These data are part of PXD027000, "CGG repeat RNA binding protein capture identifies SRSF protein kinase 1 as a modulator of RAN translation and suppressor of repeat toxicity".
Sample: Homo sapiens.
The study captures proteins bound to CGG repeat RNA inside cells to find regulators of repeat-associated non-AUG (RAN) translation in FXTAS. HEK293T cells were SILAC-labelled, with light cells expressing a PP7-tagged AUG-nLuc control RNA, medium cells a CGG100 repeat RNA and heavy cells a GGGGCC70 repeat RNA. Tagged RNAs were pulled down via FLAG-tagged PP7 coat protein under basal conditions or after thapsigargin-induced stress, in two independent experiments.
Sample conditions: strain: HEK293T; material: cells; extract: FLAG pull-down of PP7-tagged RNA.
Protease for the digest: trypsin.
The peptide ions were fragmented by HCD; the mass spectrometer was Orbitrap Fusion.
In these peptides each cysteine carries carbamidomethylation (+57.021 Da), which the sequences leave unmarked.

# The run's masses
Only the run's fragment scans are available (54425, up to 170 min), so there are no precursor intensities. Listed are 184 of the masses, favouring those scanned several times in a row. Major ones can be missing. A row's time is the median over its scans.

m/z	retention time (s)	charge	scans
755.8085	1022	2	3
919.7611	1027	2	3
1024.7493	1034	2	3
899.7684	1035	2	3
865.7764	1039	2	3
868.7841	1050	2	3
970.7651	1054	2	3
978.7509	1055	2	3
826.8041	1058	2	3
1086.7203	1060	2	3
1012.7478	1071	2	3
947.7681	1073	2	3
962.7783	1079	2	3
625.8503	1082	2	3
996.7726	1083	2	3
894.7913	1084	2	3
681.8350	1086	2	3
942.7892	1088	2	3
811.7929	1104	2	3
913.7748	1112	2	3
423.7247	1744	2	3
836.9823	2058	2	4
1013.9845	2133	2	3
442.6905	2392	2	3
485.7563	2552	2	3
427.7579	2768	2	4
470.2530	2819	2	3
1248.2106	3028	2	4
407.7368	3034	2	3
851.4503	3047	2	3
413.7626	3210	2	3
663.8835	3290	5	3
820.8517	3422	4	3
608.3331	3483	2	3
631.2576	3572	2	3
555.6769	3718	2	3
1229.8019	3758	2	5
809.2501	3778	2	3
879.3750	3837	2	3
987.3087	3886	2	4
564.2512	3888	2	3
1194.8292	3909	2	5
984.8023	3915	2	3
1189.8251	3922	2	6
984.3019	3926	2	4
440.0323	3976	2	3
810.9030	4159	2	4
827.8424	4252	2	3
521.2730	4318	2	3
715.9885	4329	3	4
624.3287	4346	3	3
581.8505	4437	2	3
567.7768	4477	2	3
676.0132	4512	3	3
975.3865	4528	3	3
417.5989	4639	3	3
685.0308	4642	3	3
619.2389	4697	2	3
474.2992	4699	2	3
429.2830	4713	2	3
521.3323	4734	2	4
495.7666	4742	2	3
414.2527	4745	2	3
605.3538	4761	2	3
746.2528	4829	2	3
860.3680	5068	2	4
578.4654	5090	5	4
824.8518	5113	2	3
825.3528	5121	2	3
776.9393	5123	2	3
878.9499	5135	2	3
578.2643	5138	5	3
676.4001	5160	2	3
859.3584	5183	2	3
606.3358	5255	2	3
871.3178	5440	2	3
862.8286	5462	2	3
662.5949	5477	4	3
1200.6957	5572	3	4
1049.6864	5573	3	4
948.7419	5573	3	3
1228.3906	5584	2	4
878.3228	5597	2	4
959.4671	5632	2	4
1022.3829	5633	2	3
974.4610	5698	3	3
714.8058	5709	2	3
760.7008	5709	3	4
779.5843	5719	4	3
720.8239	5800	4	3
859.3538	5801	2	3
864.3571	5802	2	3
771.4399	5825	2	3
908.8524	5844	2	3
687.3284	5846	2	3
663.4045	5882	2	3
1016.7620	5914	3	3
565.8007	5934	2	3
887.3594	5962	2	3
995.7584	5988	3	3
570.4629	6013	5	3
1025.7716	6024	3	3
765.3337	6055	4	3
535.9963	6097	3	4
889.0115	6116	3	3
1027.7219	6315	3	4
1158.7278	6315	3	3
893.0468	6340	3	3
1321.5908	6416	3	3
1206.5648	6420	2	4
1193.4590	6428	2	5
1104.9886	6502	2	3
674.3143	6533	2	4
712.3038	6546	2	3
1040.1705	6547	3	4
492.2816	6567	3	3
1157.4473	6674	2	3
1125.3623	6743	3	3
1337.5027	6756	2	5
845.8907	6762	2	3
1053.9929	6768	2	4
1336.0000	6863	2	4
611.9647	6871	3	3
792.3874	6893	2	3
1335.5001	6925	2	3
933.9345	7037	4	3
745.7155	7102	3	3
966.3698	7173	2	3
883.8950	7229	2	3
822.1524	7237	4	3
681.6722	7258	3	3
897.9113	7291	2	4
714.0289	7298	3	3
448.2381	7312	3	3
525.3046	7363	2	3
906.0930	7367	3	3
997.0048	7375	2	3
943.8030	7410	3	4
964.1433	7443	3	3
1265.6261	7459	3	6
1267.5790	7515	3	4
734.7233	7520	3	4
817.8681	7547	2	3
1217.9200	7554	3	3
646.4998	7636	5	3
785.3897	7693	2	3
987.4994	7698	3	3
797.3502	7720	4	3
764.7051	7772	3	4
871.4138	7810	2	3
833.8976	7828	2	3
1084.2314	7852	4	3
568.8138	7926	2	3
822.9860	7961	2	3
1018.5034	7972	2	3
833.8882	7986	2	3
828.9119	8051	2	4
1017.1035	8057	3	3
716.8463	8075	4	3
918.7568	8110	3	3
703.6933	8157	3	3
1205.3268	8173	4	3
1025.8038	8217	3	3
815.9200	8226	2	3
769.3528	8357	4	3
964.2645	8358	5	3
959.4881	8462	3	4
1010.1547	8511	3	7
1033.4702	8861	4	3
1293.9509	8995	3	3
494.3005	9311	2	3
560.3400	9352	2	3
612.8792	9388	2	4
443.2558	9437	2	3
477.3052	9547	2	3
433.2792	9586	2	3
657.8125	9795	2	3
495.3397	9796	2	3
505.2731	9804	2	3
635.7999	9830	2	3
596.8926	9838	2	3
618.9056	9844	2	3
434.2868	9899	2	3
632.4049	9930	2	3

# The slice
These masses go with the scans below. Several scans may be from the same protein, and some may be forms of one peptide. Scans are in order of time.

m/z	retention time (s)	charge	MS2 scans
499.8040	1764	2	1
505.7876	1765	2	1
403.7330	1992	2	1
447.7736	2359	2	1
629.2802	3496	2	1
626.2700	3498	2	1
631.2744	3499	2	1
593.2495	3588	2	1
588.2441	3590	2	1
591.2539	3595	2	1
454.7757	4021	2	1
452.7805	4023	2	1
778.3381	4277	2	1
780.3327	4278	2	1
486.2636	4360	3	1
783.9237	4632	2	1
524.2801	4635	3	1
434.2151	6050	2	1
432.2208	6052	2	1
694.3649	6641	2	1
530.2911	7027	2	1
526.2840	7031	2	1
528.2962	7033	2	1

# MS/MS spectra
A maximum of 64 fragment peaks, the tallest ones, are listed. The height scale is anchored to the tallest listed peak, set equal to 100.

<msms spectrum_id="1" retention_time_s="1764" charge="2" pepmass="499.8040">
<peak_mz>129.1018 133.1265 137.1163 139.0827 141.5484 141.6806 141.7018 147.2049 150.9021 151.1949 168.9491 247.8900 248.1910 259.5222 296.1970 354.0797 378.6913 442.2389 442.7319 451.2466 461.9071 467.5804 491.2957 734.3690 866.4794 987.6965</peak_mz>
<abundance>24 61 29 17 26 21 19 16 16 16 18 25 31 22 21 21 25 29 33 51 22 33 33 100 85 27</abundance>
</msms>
Ion assignments: 133.1265 is y1-H2O; 248.1910 is y2; 491.2957 is precursor-NH3^2+; 734.3690 is y6; 866.4794 is y7
Candidate: K(+4)K(+4)EENNPK(+4), probability 70%
Source protein: Nuclear speckle splicing regulatory protein 1 (NSRP1, Q9H0G5), if the peptide is right

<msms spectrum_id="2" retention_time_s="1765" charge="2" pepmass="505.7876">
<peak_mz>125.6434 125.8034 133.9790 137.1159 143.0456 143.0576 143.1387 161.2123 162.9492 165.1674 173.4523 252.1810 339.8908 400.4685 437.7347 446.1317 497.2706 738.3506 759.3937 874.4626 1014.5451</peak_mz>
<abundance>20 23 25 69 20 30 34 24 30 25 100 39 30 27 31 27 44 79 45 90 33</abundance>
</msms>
Ion assignments: 137.1159 is y1-H2O; 252.1810 is y2; 437.7347 is y7^2+; 497.2706 is precursor-NH3^2+; 738.3506 is y6; 759.3937 is b6; 874.4626 is y7
Candidate: K(+8)K(+8)EENNPK(+8), probability 75%
Source protein: Nuclear speckle splicing regulatory protein 1 (NSRP1, Q9H0G5), if the peptide is right

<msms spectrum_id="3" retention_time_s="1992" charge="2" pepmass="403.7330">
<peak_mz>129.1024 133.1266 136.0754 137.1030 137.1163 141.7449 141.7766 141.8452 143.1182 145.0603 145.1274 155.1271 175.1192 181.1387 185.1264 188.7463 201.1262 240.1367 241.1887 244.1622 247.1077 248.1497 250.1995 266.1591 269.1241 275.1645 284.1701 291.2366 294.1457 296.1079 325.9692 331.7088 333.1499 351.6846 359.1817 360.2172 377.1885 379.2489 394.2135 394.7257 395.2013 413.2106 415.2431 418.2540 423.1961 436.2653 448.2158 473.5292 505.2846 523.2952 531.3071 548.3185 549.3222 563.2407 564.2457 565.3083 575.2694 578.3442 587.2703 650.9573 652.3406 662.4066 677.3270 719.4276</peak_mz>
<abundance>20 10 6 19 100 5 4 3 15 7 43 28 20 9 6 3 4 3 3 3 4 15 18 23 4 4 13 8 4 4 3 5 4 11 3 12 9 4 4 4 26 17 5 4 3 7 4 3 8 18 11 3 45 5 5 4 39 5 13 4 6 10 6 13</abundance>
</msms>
Ion assignments: 137.1163 is y1-H2O; 145.0603 is b2; 155.1271 is y1; 240.1367 is b3-H2O; 266.1591 is y2-H2O; 275.1645 is y4^2+; 284.1701 is y2; 331.7088 is y5^2+; 360.2172 is y6^2+; 394.7257 is precursor-H2O^2+; 395.2013 is y3-H2O; 413.2106 is y3; 436.2653 is internal GIK(+8)E; 505.2846 is b5-H2O; 523.2952 is b5; 531.3071 is y4-H2O; 549.3222 is y4; 652.3406 is b6; 662.4066 is y5; 719.4276 is y6
Candidate: SGIK(+8)EEK(+8), probability 99%
Source protein: Nuclear speckle splicing regulatory protein 1 (NSRP1, Q9H0G5)

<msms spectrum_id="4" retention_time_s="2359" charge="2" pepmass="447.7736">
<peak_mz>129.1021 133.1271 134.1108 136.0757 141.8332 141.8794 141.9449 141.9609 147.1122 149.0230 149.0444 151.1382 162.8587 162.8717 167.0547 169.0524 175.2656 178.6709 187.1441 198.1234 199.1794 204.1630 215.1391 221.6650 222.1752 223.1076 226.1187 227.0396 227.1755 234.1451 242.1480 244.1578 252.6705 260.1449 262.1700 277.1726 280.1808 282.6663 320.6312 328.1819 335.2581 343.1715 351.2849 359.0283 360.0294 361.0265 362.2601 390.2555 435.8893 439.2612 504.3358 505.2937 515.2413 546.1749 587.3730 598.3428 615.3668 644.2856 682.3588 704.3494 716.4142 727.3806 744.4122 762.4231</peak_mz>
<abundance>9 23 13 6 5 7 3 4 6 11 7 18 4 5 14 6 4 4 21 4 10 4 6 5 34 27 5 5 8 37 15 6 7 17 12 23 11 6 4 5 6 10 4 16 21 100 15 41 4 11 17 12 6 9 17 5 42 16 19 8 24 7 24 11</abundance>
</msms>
Ion assignments: 133.1271 is y1-H2O; 134.1108 is y1-NH3; 151.1382 is y1; 244.1578 is b4^2+; 260.1449 is b2-NH3; 262.1700 is y2-H2O; 277.1726 is b2; 280.1808 is y2; 362.2601 is a3; 390.2555 is b3; 439.2612 is precursor-NH3^2+; 505.2937 is y4; 587.3730 is a5; 598.3428 is b5-NH3; 615.3668 is b5; 716.4142 is a6; 727.3806 is b6-NH3; 744.4122 is b6
Candidate: NR(+6)IPQEK(+4), probability 99%
Source protein: Nuclear speckle splicing regulatory protein 1 (NSRP1, Q9H0G5)

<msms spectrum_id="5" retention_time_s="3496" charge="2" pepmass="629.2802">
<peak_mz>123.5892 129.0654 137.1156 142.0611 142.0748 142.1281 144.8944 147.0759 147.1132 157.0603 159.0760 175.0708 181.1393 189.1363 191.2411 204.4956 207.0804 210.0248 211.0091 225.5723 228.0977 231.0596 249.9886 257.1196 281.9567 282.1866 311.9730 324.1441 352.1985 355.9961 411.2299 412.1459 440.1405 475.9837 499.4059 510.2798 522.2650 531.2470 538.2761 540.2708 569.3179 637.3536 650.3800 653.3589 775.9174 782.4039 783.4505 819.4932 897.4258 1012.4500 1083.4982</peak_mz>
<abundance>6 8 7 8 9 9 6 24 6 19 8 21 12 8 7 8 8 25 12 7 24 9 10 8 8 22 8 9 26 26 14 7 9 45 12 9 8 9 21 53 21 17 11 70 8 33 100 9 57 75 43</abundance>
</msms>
Ion assignments: 147.0759 is a2; 157.0603 is b2-H2O; 159.0760 is internal SA; 175.0708 is b2; 181.1393 is y1; 228.0977 is b3-H2O; 231.0596 is internal DD; 282.1866 is y2; 411.2299 is y3; 522.2650 is y4-H2O; 540.2708 is y4; 653.3589 is y5; 782.4039 is y6; 897.4258 is y7; 1012.4500 is y8; 1083.4982 is y9
Candidate: SSADDEIEETR(+6), probability 99%
Source protein: Nuclear speckle splicing regulatory protein 1 (NSRP1, Q9H0G5)

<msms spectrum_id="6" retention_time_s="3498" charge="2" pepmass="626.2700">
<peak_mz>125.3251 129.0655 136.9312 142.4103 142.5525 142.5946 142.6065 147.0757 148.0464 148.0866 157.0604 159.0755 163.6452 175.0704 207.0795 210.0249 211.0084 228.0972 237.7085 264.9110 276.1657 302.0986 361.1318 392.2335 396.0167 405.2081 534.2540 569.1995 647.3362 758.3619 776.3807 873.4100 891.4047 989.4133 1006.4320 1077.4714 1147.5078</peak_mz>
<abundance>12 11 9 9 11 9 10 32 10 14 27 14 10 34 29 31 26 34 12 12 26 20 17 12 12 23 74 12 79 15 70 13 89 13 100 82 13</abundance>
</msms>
Relative to scan 5, the neutral mass is about 6.02 Da lighter. Recurring here: scan 5's b2. Moved by the same mass: that scan's y2 to 276.1657, y3 to 405.2081, y4 to 534.2540, y5 to 647.3362, y6 to 776.3807.
Ion assignments: 147.0757 is a2; 157.0604 is b2-H2O; 159.0755 is internal SA; 175.0704 is b2; 228.0972 is b3-H2O; 276.1657 is y2; 302.0986 is internal ADD; 361.1318 is b4; 405.2081 is y3; 534.2540 is y4; 647.3362 is y5; 758.3619 is y6-H2O; 776.3807 is y6; 891.4047 is y7; 989.4133 is y8-NH3; 1006.4320 is y8; 1077.4714 is y9
Candidate: SSADDEIEETR, probability 99%
Source protein: Nuclear speckle splicing regulatory protein 1 (NSRP1, Q9H0G5)

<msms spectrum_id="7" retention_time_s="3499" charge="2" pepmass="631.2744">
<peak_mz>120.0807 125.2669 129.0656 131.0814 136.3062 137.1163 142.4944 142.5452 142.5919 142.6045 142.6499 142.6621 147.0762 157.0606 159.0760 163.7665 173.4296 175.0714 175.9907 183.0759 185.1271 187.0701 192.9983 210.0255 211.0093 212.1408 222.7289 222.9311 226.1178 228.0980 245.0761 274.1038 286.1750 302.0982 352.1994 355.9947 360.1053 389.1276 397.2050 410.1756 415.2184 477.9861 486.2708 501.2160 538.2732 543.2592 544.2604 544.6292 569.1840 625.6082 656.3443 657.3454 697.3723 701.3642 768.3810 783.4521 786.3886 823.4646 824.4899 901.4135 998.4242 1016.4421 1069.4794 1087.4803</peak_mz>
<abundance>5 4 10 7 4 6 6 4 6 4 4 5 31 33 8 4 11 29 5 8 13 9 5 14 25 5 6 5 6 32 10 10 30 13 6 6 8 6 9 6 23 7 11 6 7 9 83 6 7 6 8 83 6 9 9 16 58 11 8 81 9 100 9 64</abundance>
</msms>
Against scan 6, the neutral mass is about 10.01 Da heavier. The peaks in common include scan 6's b2. Shifted by that mass: scan 6's y2 to 286.1750, y3 to 415.2184, y4 to 544.2604, y5 to 657.3454, y6 to 786.3886.
Ion assignments: 131.0814 is internal SA-CO; 147.0762 is a2; 157.0606 is b2-H2O; 159.0760 is internal SA; 175.0714 is b2; 185.1271 is y1; 187.0701 is internal AD; 228.0980 is b3-H2O; 245.0761 is internal DE; 274.1038 is internal SAD; 286.1750 is y2; 302.0982 is internal ADD; 360.1053 is internal DDE; 389.1276 is internal SADD; 397.2050 is y3-H2O; 415.2184 is y3; 501.2160 is internal EIEE; 544.2604 is y4; 657.3454 is y5; 768.3810 is y6-H2O; 786.3886 is y6; 901.4135 is y7; 998.4242 is y8-H2O; 1016.4421 is y8; 1087.4803 is y9
Candidate: SSADDEIEETR(+10), probability 99%
Source protein: Nuclear speckle splicing regulatory protein 1 (NSRP1, Q9H0G5)

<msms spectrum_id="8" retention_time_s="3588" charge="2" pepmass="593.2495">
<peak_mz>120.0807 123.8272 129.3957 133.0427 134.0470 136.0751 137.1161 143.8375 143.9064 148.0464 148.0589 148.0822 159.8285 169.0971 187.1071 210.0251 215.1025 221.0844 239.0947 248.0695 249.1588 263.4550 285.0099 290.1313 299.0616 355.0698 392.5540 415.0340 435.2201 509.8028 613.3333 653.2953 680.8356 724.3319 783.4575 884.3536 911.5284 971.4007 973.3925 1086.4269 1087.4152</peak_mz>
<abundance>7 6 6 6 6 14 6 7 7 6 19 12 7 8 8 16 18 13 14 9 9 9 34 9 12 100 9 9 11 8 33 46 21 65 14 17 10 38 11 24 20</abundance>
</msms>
Ion assignments: 133.0427 is immonium C(cam); 136.0751 is immonium Y; 187.1071 is a2; 215.1025 is b2; 435.2201 is y3; 653.2953 is y5; 724.3319 is y6; 884.3536 is y7; 971.4007 is y8; 1086.4269 is y9
Candidate: VDSCASMYSR(+10), probability 99%
Source protein: AP-3 complex subunit delta-1 (AP3D1, O14617)

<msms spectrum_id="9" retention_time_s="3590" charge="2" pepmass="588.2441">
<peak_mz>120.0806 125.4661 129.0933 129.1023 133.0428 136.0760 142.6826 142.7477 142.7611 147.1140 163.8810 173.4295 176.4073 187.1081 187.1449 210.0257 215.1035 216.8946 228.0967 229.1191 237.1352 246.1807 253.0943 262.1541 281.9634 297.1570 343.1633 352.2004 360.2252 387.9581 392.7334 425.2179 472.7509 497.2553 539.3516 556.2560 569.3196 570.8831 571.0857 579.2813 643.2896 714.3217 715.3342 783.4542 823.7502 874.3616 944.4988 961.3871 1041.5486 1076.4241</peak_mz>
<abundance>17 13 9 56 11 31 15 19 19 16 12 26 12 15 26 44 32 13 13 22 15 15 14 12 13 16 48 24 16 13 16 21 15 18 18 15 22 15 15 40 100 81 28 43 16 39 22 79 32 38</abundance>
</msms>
Against scan 8, the neutral mass is about 10.01 Da lighter. Shared peaks include scan 8's b2. Shifted by that mass: scan 8's y3 to 425.2179, y5 to 643.2896, y6 to 714.3217, y7 to 874.3616, y8 to 961.3871.
Ion assignments: 133.0428 is immonium C(cam); 136.0760 is immonium Y; 187.1081 is a2; 215.1035 is b2; 262.1541 is y2; 425.2179 is y3; 556.2560 is y4; 643.2896 is y5; 714.3217 is y6; 874.3616 is y7; 961.3871 is y8; 1076.4241 is y9
Candidate: VDSCASMYSR, probability 99%
Source protein: AP-3 complex subunit delta-1 (AP3D1, O14617)

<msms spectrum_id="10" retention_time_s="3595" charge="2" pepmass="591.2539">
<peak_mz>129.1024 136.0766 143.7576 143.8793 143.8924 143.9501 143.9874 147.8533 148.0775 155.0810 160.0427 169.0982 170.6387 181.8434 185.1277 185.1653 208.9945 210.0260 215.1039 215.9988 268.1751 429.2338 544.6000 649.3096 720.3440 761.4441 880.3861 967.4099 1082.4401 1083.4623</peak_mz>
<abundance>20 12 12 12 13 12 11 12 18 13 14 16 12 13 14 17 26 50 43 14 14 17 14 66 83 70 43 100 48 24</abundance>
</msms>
Relative to scan 9, the neutral mass is about 6.02 Da heavier. Recurring here: scan 9's b2. Moved by the same mass: that scan's y2 to 268.1751, y5 to 649.3096, y6 to 720.3440, y7 to 880.3861, y8 to 967.4099.
Ion assignments: 136.0766 is immonium Y; 215.1039 is b2; 268.1751 is y2; 649.3096 is y5; 720.3440 is y6; 880.3861 is y7; 967.4099 is y8; 1082.4401 is y9
Candidate: VDSCASMYSR(+6), probability 99%
Source protein: AP-3 complex subunit delta-1 (AP3D1, O14617)

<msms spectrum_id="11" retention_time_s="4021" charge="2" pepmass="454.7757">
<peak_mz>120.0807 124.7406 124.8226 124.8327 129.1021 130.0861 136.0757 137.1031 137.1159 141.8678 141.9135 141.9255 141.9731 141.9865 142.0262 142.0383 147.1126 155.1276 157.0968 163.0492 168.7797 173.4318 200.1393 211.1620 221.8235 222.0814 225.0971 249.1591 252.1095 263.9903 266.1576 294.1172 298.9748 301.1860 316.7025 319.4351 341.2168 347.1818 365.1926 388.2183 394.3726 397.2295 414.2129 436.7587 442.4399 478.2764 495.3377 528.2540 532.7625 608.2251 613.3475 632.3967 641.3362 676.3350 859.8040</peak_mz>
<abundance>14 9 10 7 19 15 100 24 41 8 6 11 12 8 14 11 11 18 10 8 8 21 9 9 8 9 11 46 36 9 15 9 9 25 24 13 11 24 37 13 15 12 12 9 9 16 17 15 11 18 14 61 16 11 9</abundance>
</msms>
Ion assignments: 136.0757 is immonium Y; 137.1159 is y1-H2O; 155.1276 is y1; 249.1591 is a2; 316.7025 is y5^2+; 341.2168 is internal NLL; 365.1926 is internal IHN; 414.2129 is b3; 478.2764 is internal IHNL; 495.3377 is y4; 528.2540 is b4; 613.3475 is a5; 632.3967 is y5; 641.3362 is b5
Candidate: YIHNLLK(+8), probability 98%
Source protein: Nuclear speckle splicing regulatory protein 1 (NSRP1, Q9H0G5)

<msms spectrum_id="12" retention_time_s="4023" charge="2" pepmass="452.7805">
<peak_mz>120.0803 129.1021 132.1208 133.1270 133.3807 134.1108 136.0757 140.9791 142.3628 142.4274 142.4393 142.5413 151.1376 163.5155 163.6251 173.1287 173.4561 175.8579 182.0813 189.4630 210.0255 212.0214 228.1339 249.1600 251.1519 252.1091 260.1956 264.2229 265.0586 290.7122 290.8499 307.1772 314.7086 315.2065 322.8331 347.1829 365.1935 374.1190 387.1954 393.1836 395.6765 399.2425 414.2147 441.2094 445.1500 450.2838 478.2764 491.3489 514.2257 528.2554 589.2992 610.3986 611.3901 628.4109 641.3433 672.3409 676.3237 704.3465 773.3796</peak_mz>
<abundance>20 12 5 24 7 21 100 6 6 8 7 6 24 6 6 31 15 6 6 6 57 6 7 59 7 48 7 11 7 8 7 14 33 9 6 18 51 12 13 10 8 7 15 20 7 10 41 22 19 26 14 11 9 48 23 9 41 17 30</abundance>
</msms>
Relative to scan 11, this peptide measures about 3.99 Da lighter. Shared peaks include scan 11's b3, b4 and b5. Moved by the same mass, divided by the ion's charge: scan 11's y1 to 151.1376, y4 to 491.3489, y5 to 628.4109, y5^2+ to 314.7086.
Ion assignments: 133.1270 is y1-H2O; 134.1108 is y1-NH3; 136.0757 is immonium Y; 151.1376 is y1; 249.1600 is a2; 264.2229 is y2; 314.7086 is y5^2+; 365.1935 is internal IHN; 414.2147 is b3; 478.2764 is internal IHNL; 491.3489 is y4; 528.2554 is b4; 611.3901 is y5-NH3; 628.4109 is y5; 641.3433 is b5
Candidate: YIHNLLK(+4), probability 98%
Source protein: Nuclear speckle splicing regulatory protein 1 (NSRP1, Q9H0G5)

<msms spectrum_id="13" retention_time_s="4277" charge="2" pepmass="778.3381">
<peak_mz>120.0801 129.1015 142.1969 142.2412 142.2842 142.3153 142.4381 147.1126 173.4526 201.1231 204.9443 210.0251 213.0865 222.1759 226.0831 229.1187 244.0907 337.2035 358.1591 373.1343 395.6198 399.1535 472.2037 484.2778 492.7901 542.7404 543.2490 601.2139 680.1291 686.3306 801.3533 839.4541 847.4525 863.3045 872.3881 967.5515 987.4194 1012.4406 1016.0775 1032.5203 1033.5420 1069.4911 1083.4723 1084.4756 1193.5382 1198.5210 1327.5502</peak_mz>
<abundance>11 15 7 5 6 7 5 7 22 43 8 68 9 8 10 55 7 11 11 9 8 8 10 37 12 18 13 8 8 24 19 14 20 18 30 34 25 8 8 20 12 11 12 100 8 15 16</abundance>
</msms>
Ion assignments: 120.0801 is immonium F; 201.1231 is a2; 213.0865 is internal PD; 222.1759 is y2; 226.0831 is internal EN-H2O; 229.1187 is b2; 244.0907 is internal EN; 337.2035 is y3; 358.1591 is b3; 373.1343 is internal EEN; 399.1535 is internal PDAD; 472.2037 is b4; 484.2778 is y4; 542.7404 is y10^2+; 601.2139 is internal PDADSD; 686.3306 is y6; 801.3533 is y7; 872.3881 is y8; 987.4194 is y9; 1084.4756 is y10; 1198.5210 is y11; 1327.5502 is y12
Candidate: VEENPDADSDFDAK(+4), probability 99%
Source protein: Nuclear speckle splicing regulatory protein 1 (NSRP1, Q9H0G5)

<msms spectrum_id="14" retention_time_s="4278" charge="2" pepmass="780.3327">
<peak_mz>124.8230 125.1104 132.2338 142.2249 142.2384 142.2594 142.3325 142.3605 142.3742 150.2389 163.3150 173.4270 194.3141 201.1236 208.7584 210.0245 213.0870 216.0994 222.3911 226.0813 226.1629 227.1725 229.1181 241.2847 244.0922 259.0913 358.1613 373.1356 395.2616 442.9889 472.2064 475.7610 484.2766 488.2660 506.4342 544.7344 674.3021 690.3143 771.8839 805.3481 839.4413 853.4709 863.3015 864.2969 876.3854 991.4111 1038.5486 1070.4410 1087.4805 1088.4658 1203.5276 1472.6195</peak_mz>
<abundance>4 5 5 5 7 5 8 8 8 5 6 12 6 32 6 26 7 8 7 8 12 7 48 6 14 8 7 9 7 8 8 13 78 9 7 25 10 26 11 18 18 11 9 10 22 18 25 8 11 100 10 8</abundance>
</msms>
Relative to scan 13, the neutral mass is about 3.99 Da heavier. Recurring here: scan 13's b2, b3 and b4. Moved by the same mass: that scan's y2 to 226.1629, y4 to 488.2660, y6 to 690.3143, y7 to 805.3481, y8 to 876.3854.
Ion assignments: 201.1236 is a2; 213.0870 is internal PD; 216.0994 is internal EN-CO; 226.0813 is internal EN-H2O; 226.1629 is y2; 229.1181 is b2; 244.0922 is internal EN; 259.0913 is internal EE; 358.1613 is b3; 373.1356 is internal EEN; 472.2064 is b4; 488.2660 is y4; 544.7344 is y10^2+; 690.3143 is y6; 805.3481 is y7; 876.3854 is y8; 991.4111 is y9; 1070.4410 is y10-H2O; 1088.4658 is y10
Candidate: VEENPDADSDFDAK(+8), probability 99%
Source protein: Nuclear speckle splicing regulatory protein 1 (NSRP1, Q9H0G5)

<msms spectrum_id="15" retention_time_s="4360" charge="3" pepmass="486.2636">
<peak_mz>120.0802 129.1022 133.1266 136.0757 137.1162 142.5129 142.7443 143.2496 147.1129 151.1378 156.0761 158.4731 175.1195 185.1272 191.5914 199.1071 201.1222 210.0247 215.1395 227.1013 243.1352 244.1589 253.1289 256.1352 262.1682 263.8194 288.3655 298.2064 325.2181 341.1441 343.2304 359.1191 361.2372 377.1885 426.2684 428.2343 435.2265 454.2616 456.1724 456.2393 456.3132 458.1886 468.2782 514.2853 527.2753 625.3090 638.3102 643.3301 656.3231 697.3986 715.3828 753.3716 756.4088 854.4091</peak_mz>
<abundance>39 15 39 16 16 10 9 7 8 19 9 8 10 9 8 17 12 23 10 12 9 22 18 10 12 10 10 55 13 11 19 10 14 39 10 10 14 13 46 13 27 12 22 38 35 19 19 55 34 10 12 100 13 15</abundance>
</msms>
Ion assignments: 120.0802 is immonium F; 133.1266 is y1-H2O; 151.1378 is y1; 199.1071 is internal TP; 215.1395 is internal IE-CO; 227.1013 is internal PE; 243.1352 is internal IE; 244.1589 is b2-H2O; 262.1682 is b2; 298.2064 is y2; 341.1441 is internal PEN; 343.2304 is b3-H2O; 359.1191 is internal END; 361.2372 is b3; 377.1885 is y6^2+; 456.1724 is internal PEND; 456.3132 is b4-H2O; 527.2753 is y4; 638.3102 is y5-H2O; 656.3231 is y5; 753.3716 is y6; 854.4091 is y7
Candidate: EK(+4)VIETPENDFK(+4), probability 99%
Source protein: Nuclear speckle splicing regulatory protein 1 (NSRP1, Q9H0G5)

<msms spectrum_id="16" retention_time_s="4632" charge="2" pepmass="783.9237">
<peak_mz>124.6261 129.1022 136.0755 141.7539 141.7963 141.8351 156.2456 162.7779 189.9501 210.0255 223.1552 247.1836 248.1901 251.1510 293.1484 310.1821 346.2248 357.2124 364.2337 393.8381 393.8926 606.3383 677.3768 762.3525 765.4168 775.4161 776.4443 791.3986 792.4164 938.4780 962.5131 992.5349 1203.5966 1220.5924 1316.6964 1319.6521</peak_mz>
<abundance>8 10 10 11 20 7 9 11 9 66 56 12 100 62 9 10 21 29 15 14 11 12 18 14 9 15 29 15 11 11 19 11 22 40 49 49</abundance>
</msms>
Ion assignments: 223.1552 is a2; 248.1901 is y2; 251.1510 is b2; 346.2248 is b3-H2O; 364.2337 is b3; 606.3383 is b5; 677.3768 is b6; 775.4161 is precursor-NH3^2+; 776.4443 is b7; 791.3986 is y7; 962.5131 is b9; 1203.5966 is y11; 1220.5924 is b11; 1316.6964 is y12; 1319.6521 is b12
Candidate: HLLNQAVGEEEVPK(+4), probability 99%
Source protein: Nuclear speckle splicing regulatory protein 1 (NSRP1, Q9H0G5)

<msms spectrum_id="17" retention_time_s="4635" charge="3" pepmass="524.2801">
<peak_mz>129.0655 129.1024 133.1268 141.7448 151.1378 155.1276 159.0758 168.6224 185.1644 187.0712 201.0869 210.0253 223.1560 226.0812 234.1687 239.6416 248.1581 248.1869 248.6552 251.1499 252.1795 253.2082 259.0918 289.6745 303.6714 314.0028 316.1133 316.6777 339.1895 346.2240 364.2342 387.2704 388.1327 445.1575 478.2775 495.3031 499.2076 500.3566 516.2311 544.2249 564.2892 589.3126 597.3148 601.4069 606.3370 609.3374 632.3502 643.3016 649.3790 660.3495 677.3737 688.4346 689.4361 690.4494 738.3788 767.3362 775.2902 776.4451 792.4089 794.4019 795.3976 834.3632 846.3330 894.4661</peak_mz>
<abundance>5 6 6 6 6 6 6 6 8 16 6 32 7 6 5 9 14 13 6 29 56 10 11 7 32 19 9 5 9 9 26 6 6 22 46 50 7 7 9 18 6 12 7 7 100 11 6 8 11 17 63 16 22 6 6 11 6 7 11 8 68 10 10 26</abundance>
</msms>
Compared with scan 16, the neutral mass is about 3.99 Da heavier. Recurring here: scan 16's b2, b3, b5, b6 and b7. Shifted by that mass: that scan's y2 to 252.1795, y7 to 795.3976.
Ion assignments: 155.1276 is y1; 159.0758 is internal GE-CO; 187.0712 is internal GE; 223.1560 is a2; 234.1687 is y2-H2O; 239.6416 is b4^2+; 251.1499 is b2; 252.1795 is y2; 259.0918 is internal EE; 303.6714 is b5^2+; 316.1133 is internal GEE; 339.1895 is b6^2+; 346.2240 is b3-H2O; 364.2342 is b3; 388.1327 is internal EEE; 445.1575 is internal GEEE; 478.2775 is b4; 589.3126 is b5-NH3; 606.3370 is b5; 609.3374 is y5; 649.3790 is a6; 660.3495 is b6-NH3; 677.3737 is b6; 738.3788 is y6; 776.4451 is b7; 795.3976 is y7; 894.4661 is y8
Candidate: HLLNQAVGEEEVPK(+8), probability 99%
Source protein: Nuclear speckle splicing regulatory protein 1 (NSRP1, Q9H0G5)

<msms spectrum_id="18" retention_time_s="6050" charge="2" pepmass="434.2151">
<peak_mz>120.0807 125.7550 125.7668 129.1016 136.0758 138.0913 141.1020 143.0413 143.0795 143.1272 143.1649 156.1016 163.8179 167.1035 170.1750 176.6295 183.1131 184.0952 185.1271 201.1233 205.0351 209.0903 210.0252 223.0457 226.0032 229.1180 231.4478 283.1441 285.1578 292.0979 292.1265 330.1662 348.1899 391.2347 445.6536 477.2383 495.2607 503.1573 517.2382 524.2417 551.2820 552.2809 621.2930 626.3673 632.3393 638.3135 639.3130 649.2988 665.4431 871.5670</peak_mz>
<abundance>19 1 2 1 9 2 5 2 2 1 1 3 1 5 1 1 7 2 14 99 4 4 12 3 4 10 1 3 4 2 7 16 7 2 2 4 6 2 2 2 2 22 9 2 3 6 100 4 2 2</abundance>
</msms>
Ion assignments: 120.0807 is immonium F; 136.0758 is immonium Y; 185.1271 is y1; 201.1233 is a2; 229.1180 is b2; 292.1265 is internal SGF; 348.1899 is y2; 495.2607 is y3; 552.2809 is y4; 639.3130 is y5
Candidate: DLSGFYR(+10), probability 99%
Source protein: Nuclear speckle splicing regulatory protein 1 (NSRP1, Q9H0G5)

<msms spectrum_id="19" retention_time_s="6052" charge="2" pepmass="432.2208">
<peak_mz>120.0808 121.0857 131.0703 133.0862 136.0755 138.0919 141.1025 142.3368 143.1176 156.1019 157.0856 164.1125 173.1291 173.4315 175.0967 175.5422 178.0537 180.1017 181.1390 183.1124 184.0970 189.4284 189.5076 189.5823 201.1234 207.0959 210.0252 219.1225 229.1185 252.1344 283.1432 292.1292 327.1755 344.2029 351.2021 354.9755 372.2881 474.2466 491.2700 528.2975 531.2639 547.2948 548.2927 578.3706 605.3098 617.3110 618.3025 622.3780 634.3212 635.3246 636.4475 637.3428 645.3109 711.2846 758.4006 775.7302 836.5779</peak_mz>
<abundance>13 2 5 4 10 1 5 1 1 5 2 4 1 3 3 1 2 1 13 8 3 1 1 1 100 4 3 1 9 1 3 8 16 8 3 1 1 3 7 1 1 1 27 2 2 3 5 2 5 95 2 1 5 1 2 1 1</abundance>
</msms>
Relative to scan 18, the neutral mass is about 3.99 Da lighter. Shared peaks include that scan's b2. Moved by the same mass: that scan's y1 to 181.1390, y2 to 344.2029, y3 to 491.2700, y4 to 548.2927, y5 to 635.3246.
Ion assignments: 120.0808 is immonium F; 121.0857 is immonium F 13C; 136.0755 is immonium Y; 164.1125 is y1-NH3; 181.1390 is y1; 201.1234 is a2; 229.1185 is b2; 292.1292 is internal SGF; 327.1755 is y2-NH3; 344.2029 is y2; 474.2466 is y3-NH3; 491.2700 is y3; 531.2639 is y4-NH3; 548.2927 is y4; 617.3110 is y5-H2O; 618.3025 is y5-NH3; 635.3246 is y5
Candidate: DLSGFYR(+6), probability 99%
Source protein: Nuclear speckle splicing regulatory protein 1 (NSRP1, Q9H0G5)

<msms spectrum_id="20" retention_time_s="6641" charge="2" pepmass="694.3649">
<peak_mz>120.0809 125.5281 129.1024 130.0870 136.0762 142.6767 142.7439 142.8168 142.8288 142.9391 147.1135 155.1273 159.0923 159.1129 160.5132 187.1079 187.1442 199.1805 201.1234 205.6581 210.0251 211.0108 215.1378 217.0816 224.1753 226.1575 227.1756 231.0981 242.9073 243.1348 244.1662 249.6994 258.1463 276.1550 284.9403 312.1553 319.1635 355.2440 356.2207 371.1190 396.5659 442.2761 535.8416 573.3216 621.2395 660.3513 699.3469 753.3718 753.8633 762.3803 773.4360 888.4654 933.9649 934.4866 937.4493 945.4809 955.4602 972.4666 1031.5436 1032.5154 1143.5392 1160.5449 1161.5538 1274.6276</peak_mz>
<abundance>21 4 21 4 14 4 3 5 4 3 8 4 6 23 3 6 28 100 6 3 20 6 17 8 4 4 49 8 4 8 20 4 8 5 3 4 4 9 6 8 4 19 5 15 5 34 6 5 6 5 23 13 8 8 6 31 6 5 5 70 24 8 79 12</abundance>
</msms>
Ion assignments: 155.1273 is y1; 199.1805 is a2; 201.1234 is internal LS; 215.1378 is internal LE-CO; 217.0816 is internal ES; 227.1756 is b2; 243.1348 is internal LE; 355.2440 is y3; 356.2207 is b3; 442.2761 is y4; 573.3216 is y5; 660.3513 is y6; 773.4360 is y7; 888.4654 is y8; 945.4809 is y9; 1032.5154 is y10; 1143.5392 is y11-H2O; 1161.5538 is y11; 1274.6276 is y12
Candidate: LLESGDLSMSSIK(+8), probability 99%
Source protein: AP-3 complex subunit delta-1 (AP3D1, O14617)

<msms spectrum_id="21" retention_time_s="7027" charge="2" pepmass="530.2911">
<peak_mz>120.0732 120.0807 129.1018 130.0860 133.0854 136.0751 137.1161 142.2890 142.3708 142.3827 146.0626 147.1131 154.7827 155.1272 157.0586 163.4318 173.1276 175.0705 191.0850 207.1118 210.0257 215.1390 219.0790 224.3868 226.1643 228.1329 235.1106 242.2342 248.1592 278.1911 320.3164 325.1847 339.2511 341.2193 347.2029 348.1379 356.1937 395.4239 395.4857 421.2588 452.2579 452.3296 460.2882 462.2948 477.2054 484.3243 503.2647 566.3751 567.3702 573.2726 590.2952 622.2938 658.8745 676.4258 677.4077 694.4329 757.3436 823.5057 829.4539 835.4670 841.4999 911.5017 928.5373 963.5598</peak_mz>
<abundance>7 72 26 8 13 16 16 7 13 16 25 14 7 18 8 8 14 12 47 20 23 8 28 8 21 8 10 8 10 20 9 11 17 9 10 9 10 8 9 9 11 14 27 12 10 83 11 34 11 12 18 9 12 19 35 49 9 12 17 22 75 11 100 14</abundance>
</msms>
Ion assignments: 120.0807 is immonium F; 137.1161 is y1-H2O; 155.1272 is y1; 191.0850 is a2; 219.0790 is b2; 226.1643 is y2; 228.1329 is internal NL; 339.2511 is y3; 341.2193 is internal NLL; 348.1379 is b3-H2O; 356.1937 is internal QNL; 421.2588 is y7^2+; 452.3296 is y4; 503.2647 is internal FQNL; 566.3751 is y5; 677.4077 is y6-NH3; 694.4329 is y6; 841.4999 is y7; 911.5017 is y8-NH3; 928.5373 is y8
Candidate: MSFQNLLAK(+8), probability 99%
Source protein: AP-3 complex subunit delta-1 (AP3D1, O14617)

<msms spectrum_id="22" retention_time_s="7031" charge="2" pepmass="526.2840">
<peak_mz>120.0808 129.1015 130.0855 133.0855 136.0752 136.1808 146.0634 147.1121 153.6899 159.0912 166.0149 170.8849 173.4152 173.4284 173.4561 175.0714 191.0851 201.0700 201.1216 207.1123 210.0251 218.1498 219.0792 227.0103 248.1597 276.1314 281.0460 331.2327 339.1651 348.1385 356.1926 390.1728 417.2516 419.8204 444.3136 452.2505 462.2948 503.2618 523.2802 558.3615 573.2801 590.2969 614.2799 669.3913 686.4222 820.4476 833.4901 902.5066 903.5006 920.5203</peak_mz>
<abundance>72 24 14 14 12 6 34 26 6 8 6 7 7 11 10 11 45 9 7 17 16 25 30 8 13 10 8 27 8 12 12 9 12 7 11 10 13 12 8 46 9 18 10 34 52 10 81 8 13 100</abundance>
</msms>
Against scan 21, the neutral mass is about 8.01 Da lighter. Recurring here: scan 21's b2. Moved by the same mass: scan 21's y1 to 147.1121, y2 to 218.1498, y3 to 331.2327, y4 to 444.3136, y5 to 558.3615.
Ion assignments: 120.0808 is immonium F; 129.1015 is y1-H2O; 130.0855 is y1-NH3; 147.1121 is y1; 191.0851 is a2; 201.0700 is b2-H2O; 201.1216 is y2-NH3; 218.1498 is y2; 219.0792 is b2; 331.2327 is y3; 348.1385 is b3-H2O; 356.1926 is internal QNL; 417.2516 is y7^2+; 444.3136 is y4; 452.2505 is y8-NH3^2+; 503.2618 is internal FQNL; 558.3615 is y5; 669.3913 is y6-NH3; 686.4222 is y6; 833.4901 is y7; 902.5066 is y8-H2O; 903.5006 is y8-NH3; 920.5203 is y8
Candidate: MSFQNLLAK, probability 99%
Source protein: AP-3 complex subunit delta-1 (AP3D1, O14617)

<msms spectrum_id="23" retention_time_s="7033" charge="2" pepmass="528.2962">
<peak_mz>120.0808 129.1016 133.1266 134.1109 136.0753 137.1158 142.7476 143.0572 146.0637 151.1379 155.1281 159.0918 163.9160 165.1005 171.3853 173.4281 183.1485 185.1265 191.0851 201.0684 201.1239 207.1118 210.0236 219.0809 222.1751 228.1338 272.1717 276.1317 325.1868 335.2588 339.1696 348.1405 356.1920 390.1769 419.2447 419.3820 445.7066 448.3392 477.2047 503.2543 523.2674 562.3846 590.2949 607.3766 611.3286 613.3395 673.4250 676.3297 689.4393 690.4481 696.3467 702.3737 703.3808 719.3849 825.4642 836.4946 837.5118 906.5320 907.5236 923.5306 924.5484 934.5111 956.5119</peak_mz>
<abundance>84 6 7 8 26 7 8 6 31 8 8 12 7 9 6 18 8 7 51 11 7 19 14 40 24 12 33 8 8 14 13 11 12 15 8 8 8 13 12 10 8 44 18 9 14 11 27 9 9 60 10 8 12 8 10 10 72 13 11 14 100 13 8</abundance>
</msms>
Relative to scan 22, this peptide measures about 4.02 Da heavier. The peaks in common include scan 22's b2. Shifted by that mass: scan 22's y1 to 151.1379, y2 to 222.1751, y3 to 335.2588, y4 to 448.3392, y5 to 562.3846.
Ion assignments: 120.0808 is immonium F; 133.1266 is y1-H2O; 134.1109 is y1-NH3; 151.1379 is y1; 185.1265 is internal LA; 191.0851 is a2; 201.0684 is b2-H2O; 219.0809 is b2; 222.1751 is y2; 228.1338 is internal NL; 276.1317 is internal FQ; 335.2588 is y3; 348.1405 is b3-H2O; 356.1920 is internal QNL; 390.1769 is internal FQN; 448.3392 is y4; 562.3846 is y5; 673.4250 is y6-NH3; 690.4481 is y6; 837.5118 is y7; 906.5320 is y8-H2O; 907.5236 is y8-NH3; 924.5484 is y8
Candidate: MSFQNLLAK(+4), probability 99%
Source protein: AP-3 complex subunit delta-1 (AP3D1, O14617)

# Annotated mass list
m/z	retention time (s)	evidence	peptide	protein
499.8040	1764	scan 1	K(+4)K(+4)EENNPK(+4) (uncertain)	NSRP1, if the peptide is right
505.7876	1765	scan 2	K(+8)K(+8)EENNPK(+8) (uncertain)	NSRP1, if the peptide is right
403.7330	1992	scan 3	SGIK(+8)EEK(+8)	NSRP1
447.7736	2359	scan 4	NR(+6)IPQEK(+4)	NSRP1
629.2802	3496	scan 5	SSADDEIEETR(+6)	NSRP1
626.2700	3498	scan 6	SSADDEIEETR	NSRP1
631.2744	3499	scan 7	SSADDEIEETR(+10)	NSRP1
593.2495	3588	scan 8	VDSCASMYSR(+10)	AP3D1
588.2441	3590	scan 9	VDSCASMYSR	AP3D1
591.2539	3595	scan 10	VDSCASMYSR(+6)	AP3D1
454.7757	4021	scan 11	YIHNLLK(+8)	NSRP1
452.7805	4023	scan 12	YIHNLLK(+4)	NSRP1
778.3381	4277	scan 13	VEENPDADSDFDAK(+4)	NSRP1
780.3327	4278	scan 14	VEENPDADSDFDAK(+8)	NSRP1
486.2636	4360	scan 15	EK(+4)VIETPENDFK(+4)	NSRP1
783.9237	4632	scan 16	HLLNQAVGEEEVPK(+4)	NSRP1
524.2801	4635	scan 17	HLLNQAVGEEEVPK(+8)	NSRP1
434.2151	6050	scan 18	DLSGFYR(+10)	NSRP1
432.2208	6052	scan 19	DLSGFYR(+6)	NSRP1
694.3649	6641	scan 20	LLESGDLSMSSIK(+8)	AP3D1
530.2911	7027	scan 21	MSFQNLLAK(+8)	AP3D1
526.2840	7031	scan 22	MSFQNLLAK	AP3D1
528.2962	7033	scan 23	MSFQNLLAK(+4)	AP3D1

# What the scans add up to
- Scans 3, 4, 5, 6, 7, 11, 12, 13, 14, 15, 16, 17, 18 and 19: 8 peptides of Nuclear speckle splicing regulatory protein 1 (NSRP1, Q9H0G5). These scans cover residues 103-109, 179-199, 207-213, 225-231, 240-264 and 270-281 of its 558 residues. Scans 1 and 2 may belong here too.
- Scans 8, 9, 10, 20, 21, 22 and 23: 3 peptides of AP-3 complex subunit delta-1 (AP3D1, O14617). These scans cover residues 1061-1073, 1079-1087 and 1100-1109 of its 1153 residues.